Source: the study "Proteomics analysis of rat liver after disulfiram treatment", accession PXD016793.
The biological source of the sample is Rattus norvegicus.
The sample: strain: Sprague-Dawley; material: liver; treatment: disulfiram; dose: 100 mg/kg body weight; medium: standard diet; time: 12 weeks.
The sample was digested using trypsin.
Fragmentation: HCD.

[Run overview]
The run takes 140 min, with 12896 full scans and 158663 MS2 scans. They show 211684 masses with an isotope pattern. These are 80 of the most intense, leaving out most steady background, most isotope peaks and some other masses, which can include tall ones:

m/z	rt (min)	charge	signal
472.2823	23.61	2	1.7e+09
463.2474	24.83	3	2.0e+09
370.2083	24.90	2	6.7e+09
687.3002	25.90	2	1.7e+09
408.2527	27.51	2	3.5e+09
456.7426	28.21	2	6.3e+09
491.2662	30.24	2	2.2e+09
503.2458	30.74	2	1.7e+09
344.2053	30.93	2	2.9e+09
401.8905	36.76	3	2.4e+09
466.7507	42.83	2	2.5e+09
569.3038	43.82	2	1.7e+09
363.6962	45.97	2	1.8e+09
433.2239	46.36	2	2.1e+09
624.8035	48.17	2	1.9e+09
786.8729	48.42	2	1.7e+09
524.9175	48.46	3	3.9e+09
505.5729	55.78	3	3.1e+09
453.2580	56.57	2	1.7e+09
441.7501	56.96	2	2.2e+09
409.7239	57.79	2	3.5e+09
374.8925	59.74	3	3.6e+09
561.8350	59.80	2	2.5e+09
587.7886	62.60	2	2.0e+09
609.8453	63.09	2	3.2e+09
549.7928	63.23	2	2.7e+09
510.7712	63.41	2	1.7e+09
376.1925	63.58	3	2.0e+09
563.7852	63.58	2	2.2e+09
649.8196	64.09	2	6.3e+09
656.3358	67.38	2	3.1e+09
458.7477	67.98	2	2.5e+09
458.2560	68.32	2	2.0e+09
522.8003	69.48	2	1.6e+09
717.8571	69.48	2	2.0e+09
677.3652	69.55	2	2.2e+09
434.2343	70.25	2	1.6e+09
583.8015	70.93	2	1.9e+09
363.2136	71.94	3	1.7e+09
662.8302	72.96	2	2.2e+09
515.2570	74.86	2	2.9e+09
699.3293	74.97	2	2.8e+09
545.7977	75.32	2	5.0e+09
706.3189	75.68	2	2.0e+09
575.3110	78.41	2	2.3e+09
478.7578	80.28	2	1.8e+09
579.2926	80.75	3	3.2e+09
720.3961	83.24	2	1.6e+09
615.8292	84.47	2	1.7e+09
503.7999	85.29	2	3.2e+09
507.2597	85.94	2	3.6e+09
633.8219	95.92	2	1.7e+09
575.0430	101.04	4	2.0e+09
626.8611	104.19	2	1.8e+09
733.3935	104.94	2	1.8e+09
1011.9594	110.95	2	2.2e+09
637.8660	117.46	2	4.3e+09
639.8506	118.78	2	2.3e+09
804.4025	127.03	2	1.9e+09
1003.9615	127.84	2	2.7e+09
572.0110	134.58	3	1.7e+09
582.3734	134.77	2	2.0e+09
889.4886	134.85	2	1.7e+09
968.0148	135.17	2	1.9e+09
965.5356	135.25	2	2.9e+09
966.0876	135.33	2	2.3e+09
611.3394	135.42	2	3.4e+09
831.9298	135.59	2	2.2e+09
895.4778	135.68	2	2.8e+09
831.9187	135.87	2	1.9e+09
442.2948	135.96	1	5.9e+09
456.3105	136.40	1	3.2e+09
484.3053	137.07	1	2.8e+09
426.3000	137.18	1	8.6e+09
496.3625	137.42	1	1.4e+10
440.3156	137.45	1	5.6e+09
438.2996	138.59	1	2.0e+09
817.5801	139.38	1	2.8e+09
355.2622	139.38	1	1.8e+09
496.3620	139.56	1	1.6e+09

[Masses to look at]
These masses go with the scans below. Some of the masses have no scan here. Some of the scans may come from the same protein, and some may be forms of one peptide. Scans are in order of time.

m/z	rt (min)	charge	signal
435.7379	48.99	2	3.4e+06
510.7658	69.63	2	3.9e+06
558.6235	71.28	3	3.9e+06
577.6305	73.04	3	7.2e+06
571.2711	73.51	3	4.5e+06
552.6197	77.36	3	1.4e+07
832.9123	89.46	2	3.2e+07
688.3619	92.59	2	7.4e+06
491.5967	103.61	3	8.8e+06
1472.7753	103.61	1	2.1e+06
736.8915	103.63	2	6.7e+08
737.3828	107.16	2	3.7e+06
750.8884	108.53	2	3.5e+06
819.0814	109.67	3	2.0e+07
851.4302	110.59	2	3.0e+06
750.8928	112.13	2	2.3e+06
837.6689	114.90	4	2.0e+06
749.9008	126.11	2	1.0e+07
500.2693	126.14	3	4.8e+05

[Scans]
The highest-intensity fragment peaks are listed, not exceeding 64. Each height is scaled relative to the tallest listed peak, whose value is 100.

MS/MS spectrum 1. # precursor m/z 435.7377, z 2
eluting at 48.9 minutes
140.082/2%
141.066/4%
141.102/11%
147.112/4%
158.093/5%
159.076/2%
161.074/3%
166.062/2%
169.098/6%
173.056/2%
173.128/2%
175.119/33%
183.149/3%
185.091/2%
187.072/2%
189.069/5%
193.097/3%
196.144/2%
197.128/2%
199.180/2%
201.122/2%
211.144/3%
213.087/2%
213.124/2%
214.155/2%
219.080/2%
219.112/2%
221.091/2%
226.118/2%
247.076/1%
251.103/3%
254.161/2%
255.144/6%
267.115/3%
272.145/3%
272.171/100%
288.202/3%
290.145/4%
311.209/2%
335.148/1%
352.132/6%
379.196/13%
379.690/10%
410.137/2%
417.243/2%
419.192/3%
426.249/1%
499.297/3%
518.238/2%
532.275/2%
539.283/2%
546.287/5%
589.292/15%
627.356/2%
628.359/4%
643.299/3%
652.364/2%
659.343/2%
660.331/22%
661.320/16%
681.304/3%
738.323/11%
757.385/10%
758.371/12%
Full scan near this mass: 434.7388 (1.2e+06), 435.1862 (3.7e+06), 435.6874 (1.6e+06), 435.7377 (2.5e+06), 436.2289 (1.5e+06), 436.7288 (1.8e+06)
Suggested sequence: IPAGLEN(+0.98)R (0.99)
Fragment ions: y1+ 175.119 | y6+ 660.331 | y5+ 589.292 | y7++ 379.196 | y7+ 757.385 | y1-NH3+ 158.093 | y2+ 290.145 | a2+ 183.149 | b2+ 211.144 | y6-NH3+ 643.299 | y3+ 419.192 | int PAG 226.118 | y4+ 532.275

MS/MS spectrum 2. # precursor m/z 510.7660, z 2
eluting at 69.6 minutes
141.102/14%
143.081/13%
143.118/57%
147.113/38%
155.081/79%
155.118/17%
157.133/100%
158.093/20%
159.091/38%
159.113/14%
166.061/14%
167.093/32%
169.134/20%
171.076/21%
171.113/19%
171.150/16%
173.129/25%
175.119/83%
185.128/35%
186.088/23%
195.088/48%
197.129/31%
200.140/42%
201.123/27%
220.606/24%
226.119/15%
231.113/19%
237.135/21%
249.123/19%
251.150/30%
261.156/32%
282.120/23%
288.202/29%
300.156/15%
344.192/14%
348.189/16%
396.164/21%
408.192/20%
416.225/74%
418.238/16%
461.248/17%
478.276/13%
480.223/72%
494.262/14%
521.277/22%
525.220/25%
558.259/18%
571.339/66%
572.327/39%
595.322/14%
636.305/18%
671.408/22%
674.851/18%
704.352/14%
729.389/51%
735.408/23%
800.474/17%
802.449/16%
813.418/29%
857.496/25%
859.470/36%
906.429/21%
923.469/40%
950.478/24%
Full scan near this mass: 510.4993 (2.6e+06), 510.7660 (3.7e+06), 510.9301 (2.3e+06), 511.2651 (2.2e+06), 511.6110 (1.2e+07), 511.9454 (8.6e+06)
Suggested sequence: PGMTLLM(+15.99)NK (0.99)
Fragment ions: b2+ 155.081 | y8+ 923.469 | y1+ 147.113 | y8-CH4SO+ 859.470 | y2+ 261.156 | y6+ 735.408 | y6-CH4SO+ 671.408 | y4+ 521.277 | y3+ 408.192 | y7-CH4SO+ 802.449 | b6-H2O+ 595.322 | y3-CH4SO+ 344.192

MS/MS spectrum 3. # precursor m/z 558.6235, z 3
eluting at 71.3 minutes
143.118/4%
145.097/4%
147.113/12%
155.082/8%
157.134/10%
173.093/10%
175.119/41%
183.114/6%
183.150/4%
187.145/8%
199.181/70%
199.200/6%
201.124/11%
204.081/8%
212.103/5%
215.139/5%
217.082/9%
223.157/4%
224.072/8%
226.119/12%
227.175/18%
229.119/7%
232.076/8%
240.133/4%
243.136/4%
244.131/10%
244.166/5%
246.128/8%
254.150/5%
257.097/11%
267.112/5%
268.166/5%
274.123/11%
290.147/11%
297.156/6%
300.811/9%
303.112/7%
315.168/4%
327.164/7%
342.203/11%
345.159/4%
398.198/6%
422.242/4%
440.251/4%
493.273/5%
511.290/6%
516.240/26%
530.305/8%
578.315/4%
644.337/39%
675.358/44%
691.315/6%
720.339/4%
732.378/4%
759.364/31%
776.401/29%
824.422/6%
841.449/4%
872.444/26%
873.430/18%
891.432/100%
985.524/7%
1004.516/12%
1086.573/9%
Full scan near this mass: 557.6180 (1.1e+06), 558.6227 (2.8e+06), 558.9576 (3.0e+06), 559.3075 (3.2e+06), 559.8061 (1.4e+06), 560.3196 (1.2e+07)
Suggested sequence: LC(+57.02)AATATILDKPEDR (0.99)
Fragment ions: y1+ 175.119 | y5+ 644.337 | y6+ 759.364 | y7+ 872.444 | y4+ 516.240 | int AAT-H2O 226.119 | int ILD 342.203 | b2+ 274.123 | y2+ 290.147 | int AAT 244.131 | y9+ 1086.573 | a2+ 246.128 | y8+ 985.524 | int C(+57.02)AA 303.112 | y8++ 493.273 | b3+ 345.159 | int AATA 315.168

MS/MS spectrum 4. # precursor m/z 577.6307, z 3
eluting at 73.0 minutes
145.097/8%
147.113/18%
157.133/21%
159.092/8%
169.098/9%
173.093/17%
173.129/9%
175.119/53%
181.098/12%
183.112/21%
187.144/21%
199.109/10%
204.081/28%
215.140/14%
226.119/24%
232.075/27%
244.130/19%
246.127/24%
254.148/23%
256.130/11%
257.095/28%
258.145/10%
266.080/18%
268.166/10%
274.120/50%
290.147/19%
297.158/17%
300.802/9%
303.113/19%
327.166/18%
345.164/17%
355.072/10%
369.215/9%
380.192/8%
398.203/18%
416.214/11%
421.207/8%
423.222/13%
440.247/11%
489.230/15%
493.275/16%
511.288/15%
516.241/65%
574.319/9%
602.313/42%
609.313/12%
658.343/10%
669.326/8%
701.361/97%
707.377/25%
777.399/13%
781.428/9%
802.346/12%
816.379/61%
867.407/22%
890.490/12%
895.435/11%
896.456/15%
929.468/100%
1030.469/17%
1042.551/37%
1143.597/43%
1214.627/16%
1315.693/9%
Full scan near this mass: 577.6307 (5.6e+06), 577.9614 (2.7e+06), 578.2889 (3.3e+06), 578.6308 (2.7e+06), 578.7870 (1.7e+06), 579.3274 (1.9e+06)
Compared with scan 3, this peptide measures about 57.02 Da heavier. The peaks in common include scan 3's b2+, b3+, y1+, y2+ and y4+. Moved by the same mass: that scan's y5+ to 701.361, y6+ to 816.379, y7+ to 929.468, y8+ to 1042.551, y9+ to 1143.597.
Suggested sequence: LC(+57.02)AATATILDK(+57.02)PEDR (0.90)
Fragment ions: y7+ 929.468 | y5+ 701.361 | y4+ 516.241 | y6+ 816.379 | y1+ 175.119 | b2+ 274.120 | y9+ 1143.597 | y8+ 1042.551 | int C(+57.02)A-CO 204.081 | int C(+57.02)A 232.075 | int AAT-H2O 226.119 | a2+ 246.127 | int TI-CO 187.144 | int AAT 244.130 | y2+ 290.147 | int C(+57.02)AA 303.113 | int DK(+57.02)P 398.203 | b3+ 345.164 | int AT 173.093 | y10+ 1214.627 | int LDK(+57.02)P 511.288 | int TI 215.140 | y11++ 658.343 | y11+ 1315.693 | int AT-CO 145.097

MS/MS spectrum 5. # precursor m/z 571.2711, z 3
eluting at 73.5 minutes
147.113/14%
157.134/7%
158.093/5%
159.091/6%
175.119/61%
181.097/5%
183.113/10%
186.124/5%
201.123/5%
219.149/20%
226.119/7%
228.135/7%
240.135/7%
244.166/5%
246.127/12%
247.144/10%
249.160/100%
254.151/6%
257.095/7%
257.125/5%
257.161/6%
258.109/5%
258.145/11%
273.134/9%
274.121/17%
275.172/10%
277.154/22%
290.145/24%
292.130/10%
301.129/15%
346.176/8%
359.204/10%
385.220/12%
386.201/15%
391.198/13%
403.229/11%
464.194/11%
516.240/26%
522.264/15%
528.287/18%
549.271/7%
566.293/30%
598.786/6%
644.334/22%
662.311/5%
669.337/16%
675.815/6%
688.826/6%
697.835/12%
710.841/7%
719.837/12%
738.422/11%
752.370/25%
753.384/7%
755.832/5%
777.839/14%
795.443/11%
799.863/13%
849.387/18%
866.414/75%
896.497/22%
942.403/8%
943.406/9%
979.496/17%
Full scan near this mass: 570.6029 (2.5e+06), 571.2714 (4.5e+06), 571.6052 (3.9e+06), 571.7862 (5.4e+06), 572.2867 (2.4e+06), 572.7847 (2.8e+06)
Suggested sequence: LC(+57.02)AATATILDKPEDR, carrying a calcium ion in place of two protons (+37.947 Da) at an undetermined site (0.40) or something unlisted (0.60)
Fragment ions: y1+ 175.119 | y4+ 516.240 | y2+ 290.145 | y5+ 644.334 | b2+ 274.121 | y14++ 799.863 | y13++ 719.837 | a2+ 246.127 | y13-H2O++ 710.841 | y12-NH3++ 675.815 | b11++ 598.786 | y1-NH3+ 158.093

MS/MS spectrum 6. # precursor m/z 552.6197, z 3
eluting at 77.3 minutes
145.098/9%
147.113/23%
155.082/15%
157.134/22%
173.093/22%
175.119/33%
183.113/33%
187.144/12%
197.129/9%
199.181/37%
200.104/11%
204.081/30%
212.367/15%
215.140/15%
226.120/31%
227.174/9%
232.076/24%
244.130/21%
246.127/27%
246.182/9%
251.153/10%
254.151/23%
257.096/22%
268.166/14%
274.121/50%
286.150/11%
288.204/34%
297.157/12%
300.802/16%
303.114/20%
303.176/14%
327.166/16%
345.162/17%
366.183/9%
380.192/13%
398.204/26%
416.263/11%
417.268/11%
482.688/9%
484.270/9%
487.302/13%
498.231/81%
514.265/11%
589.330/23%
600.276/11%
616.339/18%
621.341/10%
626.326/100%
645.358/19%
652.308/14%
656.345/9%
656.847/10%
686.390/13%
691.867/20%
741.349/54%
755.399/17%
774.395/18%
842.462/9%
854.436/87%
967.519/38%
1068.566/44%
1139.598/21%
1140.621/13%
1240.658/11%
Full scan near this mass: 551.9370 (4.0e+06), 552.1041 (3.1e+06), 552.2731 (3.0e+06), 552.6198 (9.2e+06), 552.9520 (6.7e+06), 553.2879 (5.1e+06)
Against scan 3, the neutral mass is about 18.01 Da lighter. Shared peaks include scan 3's b2+, b3+ and y1+. Moved by the same mass: that scan's y4+ to 498.231, y5+ to 626.326, y6+ to 741.349, y7+ to 854.436, y8+ to 967.519.
Suggested sequence: LC(+57.02)AATATILDKPED(-18.01)R (0.65) or LC(+57.02)AATATILDKPE(-18.01)DR (0.20)
Fragment ions for the first candidate: y5+ 626.326 | y7+ 854.436 | y4+ 498.231 | y6+ 741.349 | b2+ 274.121 | y9+ 1068.566 | y8+ 967.519 | int IL-CO 199.181 | y1+ 175.119 | int C(+57.02)A-CO 204.081 | a2+ 246.127 | int C(+57.02)A 232.076 | int AT 173.093 | y10+ 1139.598 | int DK 244.130 | int C(+57.02)AA 303.114 | y13++ 691.867 | b3+ 345.162 | int AT-H2O 155.082 | int TI 215.140 | b11-H2O+ 1140.621 | int TI-CO 187.144 | y11+ 1240.658 | y12++ M+1 656.847 | int AT-CO 145.098 | int TI-H2O 197.129 | int IL 227.174 | y12++ 656.345 | y8++ 484.270

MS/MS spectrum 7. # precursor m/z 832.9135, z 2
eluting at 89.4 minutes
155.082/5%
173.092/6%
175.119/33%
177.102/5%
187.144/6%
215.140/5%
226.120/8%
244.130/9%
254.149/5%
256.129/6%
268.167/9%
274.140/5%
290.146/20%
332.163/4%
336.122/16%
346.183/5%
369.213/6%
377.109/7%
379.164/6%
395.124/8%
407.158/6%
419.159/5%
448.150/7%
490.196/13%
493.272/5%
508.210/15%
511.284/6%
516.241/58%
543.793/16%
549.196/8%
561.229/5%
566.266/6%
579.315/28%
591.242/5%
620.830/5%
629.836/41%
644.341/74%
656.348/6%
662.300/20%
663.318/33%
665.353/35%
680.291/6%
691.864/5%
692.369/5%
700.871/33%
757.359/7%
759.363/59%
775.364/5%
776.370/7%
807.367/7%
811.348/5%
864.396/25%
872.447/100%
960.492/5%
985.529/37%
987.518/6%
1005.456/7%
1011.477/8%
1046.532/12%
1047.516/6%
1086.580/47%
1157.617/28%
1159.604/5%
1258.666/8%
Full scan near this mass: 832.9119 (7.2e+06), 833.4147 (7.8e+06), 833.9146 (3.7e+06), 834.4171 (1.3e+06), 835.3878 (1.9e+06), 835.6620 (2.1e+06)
Relative to scan 3, this peptide measures about 9.04 Da lighter. The peaks in common include that scan's y2+, y4+, y5+, y6+, y7+, y8+, y8++ and y9+. Moved by the same mass: scan 3's b3+ to 336.122.
Suggested sequence: LC(+47.98)AATATILDKPEDR (0.90)
Fragment ions: y7+ 872.447 | y5+ 644.341 | y6+ 759.363 | y4+ 516.241 | y9+ 1086.580 | y11++ 629.836 | y8+ 985.529 | y12++ 665.353 | y13++ 700.871 | y1+ 175.119 | y10+ 1157.617 | y10++ 579.315 | y2+ 290.146 | y9++ 543.793 | b3+ 336.122 | b5+ 508.210 | b5-H2O+ 490.196 | int DK 244.130 | y11+ 1258.666 | int C(+47.98)AAT 395.124 | y14++ 776.370 | y12-H2O++ 656.348 | a4+ 379.164 | b7+ 680.291 | int TAT-H2O 256.129 | b4+ 407.158 | int AT 173.092 | int TI-CO 187.144 | y13-H2O++ M+1 692.369 | int AT-H2O 155.082 | b6-H2O+ 561.229 | y13-H2O++ 691.864 | int TI 215.140 | int TAT 274.140 | y8++ 493.272 | y11-H2O++ 620.830 | b8-H2O+ 775.364

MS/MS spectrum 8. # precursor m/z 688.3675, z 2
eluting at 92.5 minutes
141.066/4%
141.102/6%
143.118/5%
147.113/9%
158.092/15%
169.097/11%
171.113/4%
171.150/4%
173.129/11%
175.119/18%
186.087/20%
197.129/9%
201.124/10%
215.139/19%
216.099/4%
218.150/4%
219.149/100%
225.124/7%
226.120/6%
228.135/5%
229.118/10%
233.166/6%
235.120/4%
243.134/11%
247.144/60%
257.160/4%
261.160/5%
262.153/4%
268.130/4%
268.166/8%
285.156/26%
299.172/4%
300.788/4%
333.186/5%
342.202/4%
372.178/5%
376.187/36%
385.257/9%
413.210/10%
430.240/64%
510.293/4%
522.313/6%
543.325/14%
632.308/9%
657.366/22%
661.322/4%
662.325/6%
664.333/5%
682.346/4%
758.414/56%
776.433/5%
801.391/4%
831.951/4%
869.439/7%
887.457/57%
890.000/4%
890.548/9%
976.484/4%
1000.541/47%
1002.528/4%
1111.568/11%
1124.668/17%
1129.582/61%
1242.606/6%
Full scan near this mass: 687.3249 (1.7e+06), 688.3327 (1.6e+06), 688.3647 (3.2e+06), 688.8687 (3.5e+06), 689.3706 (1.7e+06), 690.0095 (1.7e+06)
Suggested sequence: FVELETNLPASR (0.99)
Fragment ions: a2+ 219.149 | y4+ 430.240 | y10+ 1129.582 | b2+ 247.144 | y8+ 887.457 | y7+ 758.414 | y9+ 1000.541 | b3+ 376.187 | y6+ 657.366 | int EL-CO 215.139 | y1+ 175.119 | y1-NH3+ 158.092 | y5+ 543.325 | y10-H2O+ 1111.568 | int EL 243.134 | int PA 169.097 | int VE 229.118 | int VE-CO 201.124 | y4-NH3+ 413.210 | y8-H2O+ 869.439 | int EL-H2O 225.124 | int PA-CO 141.102 | int NL 228.135 | int ELE 372.178 | y3+ 333.186 | y2+ 262.153 | int VEL 342.202 | int TN 216.099

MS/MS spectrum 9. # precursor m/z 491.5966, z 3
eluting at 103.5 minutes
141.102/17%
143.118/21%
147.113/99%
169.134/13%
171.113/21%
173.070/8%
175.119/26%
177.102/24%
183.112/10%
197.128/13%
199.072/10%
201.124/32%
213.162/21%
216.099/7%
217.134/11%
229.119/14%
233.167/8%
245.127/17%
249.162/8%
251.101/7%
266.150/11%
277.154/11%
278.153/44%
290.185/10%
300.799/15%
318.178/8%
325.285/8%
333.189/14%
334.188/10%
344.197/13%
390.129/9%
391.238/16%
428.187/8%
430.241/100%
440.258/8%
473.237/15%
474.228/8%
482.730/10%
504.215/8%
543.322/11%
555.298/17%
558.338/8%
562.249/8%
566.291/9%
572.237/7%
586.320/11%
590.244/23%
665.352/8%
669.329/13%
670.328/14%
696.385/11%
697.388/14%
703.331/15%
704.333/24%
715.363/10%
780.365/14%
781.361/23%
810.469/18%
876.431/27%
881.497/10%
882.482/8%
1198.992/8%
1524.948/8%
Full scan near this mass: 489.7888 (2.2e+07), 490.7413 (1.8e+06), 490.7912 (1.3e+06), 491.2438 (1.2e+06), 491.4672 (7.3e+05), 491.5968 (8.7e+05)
Relative to scan 8, this peptide measures about 97.05 Da heavier. The peaks in common include that scan's y1+, y3+, y4+ and y5+. Moved by the same mass: scan 8's b2+ to 344.197 (b3+ here), b3+ to 473.237 (b4+ here).
Suggested sequence: PFVELETNLPASR (0.99)
Fragment ions: y4+ 430.241 | y1+ 175.119 | b2+ 245.127 | b4+ 473.237 | y3+ 333.189 | b3+ 344.197 | b5+ 586.320 | a2+ 217.134 | y5+ 543.322 | b6+ 715.363

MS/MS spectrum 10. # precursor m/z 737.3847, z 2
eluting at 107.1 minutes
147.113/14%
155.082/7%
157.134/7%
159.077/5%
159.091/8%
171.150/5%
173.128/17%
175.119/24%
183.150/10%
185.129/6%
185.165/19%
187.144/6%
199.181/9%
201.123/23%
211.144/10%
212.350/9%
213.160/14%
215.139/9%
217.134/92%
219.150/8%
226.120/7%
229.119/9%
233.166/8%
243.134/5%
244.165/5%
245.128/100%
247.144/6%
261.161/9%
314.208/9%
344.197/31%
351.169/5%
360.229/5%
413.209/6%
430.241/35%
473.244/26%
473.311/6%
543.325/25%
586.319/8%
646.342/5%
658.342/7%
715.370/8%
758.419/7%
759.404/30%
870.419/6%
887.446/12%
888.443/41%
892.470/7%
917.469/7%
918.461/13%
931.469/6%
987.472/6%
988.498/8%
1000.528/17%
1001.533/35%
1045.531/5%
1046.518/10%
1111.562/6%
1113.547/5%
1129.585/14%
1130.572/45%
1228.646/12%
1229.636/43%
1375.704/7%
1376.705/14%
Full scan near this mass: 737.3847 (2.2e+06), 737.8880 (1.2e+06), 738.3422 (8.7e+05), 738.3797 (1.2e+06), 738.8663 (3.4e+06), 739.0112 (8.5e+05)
Relative to scan 9, this peptide measures about 0.99 Da heavier. The peaks in common include that scan's b2+, b3+, b4+, b5+, b6+, y1+, y4+ and y5+.
Suggested sequence: PFVELETN(+0.98)LPASR (0.99)
Fragment ions: b2+ 245.128 | a2+ 217.134 | y10+ 1130.572 | y11+ 1229.636 | y8+ 888.443 | y4+ 430.241 | y9+ 1001.533 | b3+ 344.197 | y7+ 759.404 | b4+ 473.244 | y5+ 543.325 | y1+ 175.119 | int VE-CO 201.123 | y12+ 1376.705 | int LP 211.144 | int LP-CO 183.150 | int EL-CO 215.139 | int VE 229.119 | int FV-CO 219.150 | b5+ 586.319 | b6+ 715.370 | int FV 247.144 | y4-NH3+ 413.209 | int EL 243.134 | y10-NH3+ 1113.547 | int AS 159.077

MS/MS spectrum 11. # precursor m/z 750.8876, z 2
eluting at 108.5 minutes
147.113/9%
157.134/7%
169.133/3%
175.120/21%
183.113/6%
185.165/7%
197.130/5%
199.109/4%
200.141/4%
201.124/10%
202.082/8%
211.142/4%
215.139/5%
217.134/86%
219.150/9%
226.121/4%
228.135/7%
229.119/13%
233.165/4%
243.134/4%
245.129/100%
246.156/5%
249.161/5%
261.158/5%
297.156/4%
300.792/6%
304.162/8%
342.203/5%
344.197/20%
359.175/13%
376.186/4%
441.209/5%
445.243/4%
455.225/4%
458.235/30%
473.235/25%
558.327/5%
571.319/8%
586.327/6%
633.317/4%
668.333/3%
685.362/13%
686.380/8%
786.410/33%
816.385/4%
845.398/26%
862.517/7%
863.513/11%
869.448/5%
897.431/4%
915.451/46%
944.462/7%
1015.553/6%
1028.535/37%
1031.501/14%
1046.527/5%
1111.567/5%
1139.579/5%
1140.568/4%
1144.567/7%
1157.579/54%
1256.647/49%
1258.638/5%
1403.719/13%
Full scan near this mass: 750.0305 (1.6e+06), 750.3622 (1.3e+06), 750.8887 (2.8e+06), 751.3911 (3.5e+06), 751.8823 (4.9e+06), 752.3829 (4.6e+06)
Compared with scan 9, this peptide measures about 27.99 Da heavier. Recurring here: scan 9's b2+, b3+, b4+, b5+ and y1+. Moved by the same mass: that scan's y4+ to 458.235, y5+ to 571.319.
Suggested sequence: PFVELETNLPAS(+27.99)R (0.85) or something unlisted (0.15)
Fragment ions: b2+ 245.129 | a2+ 217.134 | y10+ 1157.579 | y11+ 1256.647 | y8+ 915.451 | y9+ 1028.535 | y7+ 786.410 | y4+ 458.235 | b4+ 473.235 | y1+ 175.120 | b3+ 344.197 | int VE 229.119 | y6+ 685.362 | y12+ 1403.719 | int VE-CO 201.124 | y5+ 571.319 | int NL 228.135 | b5+ 586.327 | int VEL 342.203 | y4-NH3+ 441.209 | y10-H2O+ 1139.579 | a5+ 558.327 | int EL-CO 215.139 | int EL 243.134 | int FVE 376.186 | int NL-CO 200.141 | a4+ 445.243 | b4-H2O+ 455.225 | int LP 211.142 | y6-NH3+ 668.333

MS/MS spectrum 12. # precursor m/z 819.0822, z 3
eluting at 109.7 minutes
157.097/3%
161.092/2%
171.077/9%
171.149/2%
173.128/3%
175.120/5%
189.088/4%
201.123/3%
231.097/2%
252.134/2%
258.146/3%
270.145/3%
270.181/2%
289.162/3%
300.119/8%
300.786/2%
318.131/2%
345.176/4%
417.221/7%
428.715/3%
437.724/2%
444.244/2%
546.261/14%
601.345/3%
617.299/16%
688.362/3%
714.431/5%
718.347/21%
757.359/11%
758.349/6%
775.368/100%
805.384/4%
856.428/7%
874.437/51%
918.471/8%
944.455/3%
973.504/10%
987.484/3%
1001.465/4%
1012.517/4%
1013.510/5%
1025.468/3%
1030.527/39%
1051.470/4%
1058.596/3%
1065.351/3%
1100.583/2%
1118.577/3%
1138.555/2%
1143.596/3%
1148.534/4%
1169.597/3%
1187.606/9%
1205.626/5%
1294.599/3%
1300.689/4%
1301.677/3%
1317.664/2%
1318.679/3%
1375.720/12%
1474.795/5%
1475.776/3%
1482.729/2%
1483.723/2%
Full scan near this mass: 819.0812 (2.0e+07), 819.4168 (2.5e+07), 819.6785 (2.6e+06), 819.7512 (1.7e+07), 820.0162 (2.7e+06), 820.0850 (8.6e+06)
Suggested sequence: STEP(+15.99)C(+57.02)AHLLISSIGVVGTAEQNR (0.55) or STEPC(+57.02)AH(+15.99)LLISSIGVVGTAEQNR (0.15) or something unlisted (0.30)
Fragment ions for the first candidate: y7+ 775.368 | y8+ 874.437 | y10+ 1030.527 | y6+ 718.347 | y5+ 617.299 | y4+ 546.261 | y7-H2O+ 757.359 | y9+ 973.504 | b2-H2O+ 171.077 | b3-H2O+ 300.119 | y3+ 417.221 | y8-H2O+ 856.428 | y7-NH3+ 758.349 | y1+ 175.120 | y10-NH3+ 1013.510 | y10-H2O+ 1012.517 | b2+ 189.088 | int SSIG 345.176 | int SIG 258.146 | y2+ 289.162 | int IS 201.123 | b12-H2O+ 1294.599 | y11+ 1143.596 | b9+ 1025.468 | y8-H2O++ 428.715 | int IS-CO 173.128 | int GV 157.097 | b10+ 1138.555 | a2+ 161.092 | y13+ 1317.664 | y8++ 437.724 | b14+ M+1 1483.723 | int IGV 270.181 | int TE 231.097 | b14+ 1482.729 | b3+ 318.131

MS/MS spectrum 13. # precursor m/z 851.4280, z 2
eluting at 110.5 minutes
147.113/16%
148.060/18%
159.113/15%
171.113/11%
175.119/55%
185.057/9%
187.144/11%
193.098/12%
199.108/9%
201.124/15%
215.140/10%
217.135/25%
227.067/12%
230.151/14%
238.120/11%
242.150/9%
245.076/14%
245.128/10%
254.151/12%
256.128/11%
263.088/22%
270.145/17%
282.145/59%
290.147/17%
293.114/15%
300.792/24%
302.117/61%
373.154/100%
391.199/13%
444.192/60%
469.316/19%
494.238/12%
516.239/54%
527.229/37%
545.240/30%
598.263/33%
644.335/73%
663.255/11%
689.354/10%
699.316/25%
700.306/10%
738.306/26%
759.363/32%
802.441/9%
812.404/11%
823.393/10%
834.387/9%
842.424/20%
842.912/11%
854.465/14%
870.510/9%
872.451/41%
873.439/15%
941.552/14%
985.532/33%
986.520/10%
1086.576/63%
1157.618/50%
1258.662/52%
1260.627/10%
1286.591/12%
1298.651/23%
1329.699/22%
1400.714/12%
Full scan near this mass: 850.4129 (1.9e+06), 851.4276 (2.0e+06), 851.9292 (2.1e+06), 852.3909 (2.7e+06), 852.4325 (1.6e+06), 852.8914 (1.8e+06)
Against scan 3, the neutral mass is about 27.99 Da heavier. Shared peaks include that scan's y1+, y2+, y4+, y5+, y6+, y7+, y8+ and y9+. Moved by the same mass: that scan's b2+ to 302.117, b3+ to 373.154.
Suggested sequence: (+27.99)-LC(+57.02)AATATILDKPEDR (0.90)
Fragment ions: b3+ 373.154 | y5+ 644.335 | y9+ 1086.576 | b2+ 302.117 | b4+ 444.192 | y1+ 175.119 | y4+ 516.239 | y11+ 1258.662 | y10+ 1157.618 | y7+ 872.451 | b5-H2O+ 527.229 | b6-H2O+ 598.263 | y8+ 985.532 | y6+ 759.363 | b5+ 545.240 | b7-H2O+ 699.316 | y12+ 1329.699 | precursor-H2O++ 842.424 | y2+ 290.147 | int ED 245.076 | int ED-H2O 227.067 | int TI-CO 187.144 | precursor-NH3++ 842.912 | b8-H2O+ 812.404 | int TI 215.140

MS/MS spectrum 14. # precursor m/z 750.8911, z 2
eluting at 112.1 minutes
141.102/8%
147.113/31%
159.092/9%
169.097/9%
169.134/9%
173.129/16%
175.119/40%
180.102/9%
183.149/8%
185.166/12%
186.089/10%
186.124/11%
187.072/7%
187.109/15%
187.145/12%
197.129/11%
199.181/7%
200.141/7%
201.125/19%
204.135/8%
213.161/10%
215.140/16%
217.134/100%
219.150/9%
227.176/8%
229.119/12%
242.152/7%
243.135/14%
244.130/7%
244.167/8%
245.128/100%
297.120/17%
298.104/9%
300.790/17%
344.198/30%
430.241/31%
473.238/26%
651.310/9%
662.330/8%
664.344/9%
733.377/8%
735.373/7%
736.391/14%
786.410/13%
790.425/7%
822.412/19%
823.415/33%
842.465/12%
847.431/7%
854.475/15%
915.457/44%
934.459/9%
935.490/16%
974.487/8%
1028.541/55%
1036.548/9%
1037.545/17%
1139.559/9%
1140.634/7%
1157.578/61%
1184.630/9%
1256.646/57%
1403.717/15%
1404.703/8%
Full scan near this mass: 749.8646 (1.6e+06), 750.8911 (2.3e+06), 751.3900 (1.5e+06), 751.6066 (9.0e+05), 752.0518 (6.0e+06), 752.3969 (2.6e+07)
The same precursor as scan 11, but 4 min later. A modification may sit on another residue here, which would move the fragments between the two sites. Recurring here: that scan's b4+, y1+, y7+, y8+, y9+, y10+, y11+ and y12+.
Suggested sequence: PFVELET(+27.99)NLPASR (0.85) or something unlisted (0.15)
Fragment ions: a2+ 217.134 | b2+ 245.128 | y10+ 1157.578 | y11+ 1256.646 | y9+ 1028.541 | y8+ 915.457 | y1+ 175.119 | y4+ 430.241 | b3+ 344.198 | b4+ 473.238 | int VE-CO 201.125 | int EL-CO 215.140 | y12+ 1403.717 | int EL 243.135 | y7+ 786.410 | int VE 229.119 | y10-H2O+ 1139.559 | int PA 169.097 | int PA-CO 141.102

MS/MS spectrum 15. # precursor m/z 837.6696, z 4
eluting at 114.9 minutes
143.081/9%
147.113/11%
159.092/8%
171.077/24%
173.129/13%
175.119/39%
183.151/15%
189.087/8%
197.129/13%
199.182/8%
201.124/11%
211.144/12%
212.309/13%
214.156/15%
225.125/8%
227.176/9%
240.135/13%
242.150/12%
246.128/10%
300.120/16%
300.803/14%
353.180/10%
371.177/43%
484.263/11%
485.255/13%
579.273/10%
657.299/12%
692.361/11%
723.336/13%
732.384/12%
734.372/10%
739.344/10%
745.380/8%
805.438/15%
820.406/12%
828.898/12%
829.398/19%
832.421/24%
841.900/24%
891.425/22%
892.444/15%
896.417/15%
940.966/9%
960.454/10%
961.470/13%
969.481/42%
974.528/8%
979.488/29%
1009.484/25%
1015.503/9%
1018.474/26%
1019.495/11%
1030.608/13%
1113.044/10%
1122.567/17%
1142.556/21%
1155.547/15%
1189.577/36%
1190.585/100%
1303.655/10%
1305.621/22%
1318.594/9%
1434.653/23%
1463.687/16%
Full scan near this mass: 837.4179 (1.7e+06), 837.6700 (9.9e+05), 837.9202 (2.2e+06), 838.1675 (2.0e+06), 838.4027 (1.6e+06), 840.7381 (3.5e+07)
Suggested sequence: STEPC(+57.02)AHLLISSIGVVGTAEQNRSHSSSFFK as its M+1 isotope (0.90)
Fragment ions: y18++ 969.481 | b9+ 1009.484 | b2-H2O+ 171.077 | y15++ 841.900 | y16++ 891.425 | b10+ 1122.567 | b3-H2O+ 300.120 | y1+ 147.113 | int PC(+57.02)AHL 579.273 | y18-H2O++ 960.454 | y21++ 1113.044 | y17++ 940.966 | b2+ 189.087

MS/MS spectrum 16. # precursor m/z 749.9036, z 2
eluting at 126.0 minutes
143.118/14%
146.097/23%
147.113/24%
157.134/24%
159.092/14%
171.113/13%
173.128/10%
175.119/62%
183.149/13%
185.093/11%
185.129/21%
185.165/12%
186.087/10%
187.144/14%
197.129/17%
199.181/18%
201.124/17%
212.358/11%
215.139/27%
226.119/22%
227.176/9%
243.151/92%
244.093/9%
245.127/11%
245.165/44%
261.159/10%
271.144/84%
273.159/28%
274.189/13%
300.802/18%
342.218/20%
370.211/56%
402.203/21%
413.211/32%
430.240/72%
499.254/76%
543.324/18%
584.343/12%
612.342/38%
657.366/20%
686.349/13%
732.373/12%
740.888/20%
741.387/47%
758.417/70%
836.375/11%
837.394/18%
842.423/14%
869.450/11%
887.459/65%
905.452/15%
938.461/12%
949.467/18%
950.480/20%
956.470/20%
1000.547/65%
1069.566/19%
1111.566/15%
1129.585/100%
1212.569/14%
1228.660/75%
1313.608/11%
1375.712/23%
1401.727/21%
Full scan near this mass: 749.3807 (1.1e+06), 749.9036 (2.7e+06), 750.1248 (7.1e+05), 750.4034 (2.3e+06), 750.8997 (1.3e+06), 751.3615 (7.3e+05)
Against scan 9, the neutral mass is about 26.02 Da heavier. Recurring here: that scan's y1+, y4+ and y5+. Moved by the same mass: scan 9's b2+ to 271.144, b3+ to 370.211, b4+ to 499.254, b5+ to 612.342, b6+ to 741.387.
Suggested sequence: (+26.02)-PFVELETNLPASR (0.85) or something unlisted (0.15)
Fragment ions: y10+ 1129.585 | a2+ 243.151 | b2+ 271.144 | b4+ 499.254 | y11+ 1228.660 | y4+ 430.240 | y7+ 758.417 | y8+ 887.459 | y9+ 1000.547 | y1+ 175.119 | b3+ 370.211 | b6+ 741.387 | b5+ 612.342 | y4-NH3+ 413.211 | y12+ 1375.712 | a3+ 342.218 | b8+ 956.470 | y6+ 657.366 | precursor-H2O++ 740.888 | b9+ 1069.566 | y5+ 543.324 | y10-H2O+ 1111.566 | b7+ 842.423 | a5+ 584.343 | b8-H2O+ 938.461 | y8-H2O+ 869.450 | y2-NH3+ 245.127

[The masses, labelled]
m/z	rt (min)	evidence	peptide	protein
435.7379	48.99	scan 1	IPAGLEN(+0.98)R	Ddt
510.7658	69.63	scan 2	PGMTLLM(+15.99)NK	Ddt
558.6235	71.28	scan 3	LC(+57.02)AATATILDKPEDR	Ddt
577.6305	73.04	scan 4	LC(+57.02)AATATILDK(+57.02)PEDR	Ddt
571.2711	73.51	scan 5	LC(+57.02)AATATILDKPEDR with a calcium ion in place of two protons (+37.947 Da) (unlocalised) (only a guess)	Ddt, if the peptide is right
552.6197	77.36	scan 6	LC(+57.02)AATATILDKPED(-18.01)R (site uncertain)	Ddt
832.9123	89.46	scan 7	LC(+47.98)AATATILDKPEDR	Ddt
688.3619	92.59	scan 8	FVELETNLPASR	Ddt
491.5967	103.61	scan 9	PFVELETNLPASR	Ddt
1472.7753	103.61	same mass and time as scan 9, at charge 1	PFVELETNLPASR	Ddt
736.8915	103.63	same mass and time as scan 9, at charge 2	PFVELETNLPASR	Ddt
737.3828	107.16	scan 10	PFVELETN(+0.98)LPASR	Ddt
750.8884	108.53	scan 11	PFVELETNLPAS(+27.99)R	Ddt
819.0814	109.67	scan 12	STEP(+15.99)C(+57.02)AHLLISSIGVVGTAEQNR (uncertain)	Ddt, if the peptide is right
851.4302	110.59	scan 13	(+27.99)-LC(+57.02)AATATILDKPEDR	Ddt
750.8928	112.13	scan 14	PFVELET(+27.99)NLPASR	Ddt
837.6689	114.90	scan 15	STEPC(+57.02)AHLLISSIGVVGTAEQNRSHSSSFFK as its M+1 isotope	Ddt
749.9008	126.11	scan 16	(+26.02)-PFVELETNLPASR	Ddt
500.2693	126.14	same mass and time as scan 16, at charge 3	(+26.02)-PFVELETNLPASR	Ddt

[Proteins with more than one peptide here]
- Scans 1, 2, 3, 4, 6, 7, 8, 9, 10, 11, 13, 14, 15 and 16: 6 peptides of D-dopachrome decarboxylase (Ddt, P80254). These scans cover residues 2-37 and 44-83 of its 118 residues. Scans 5 and 12 may belong here too.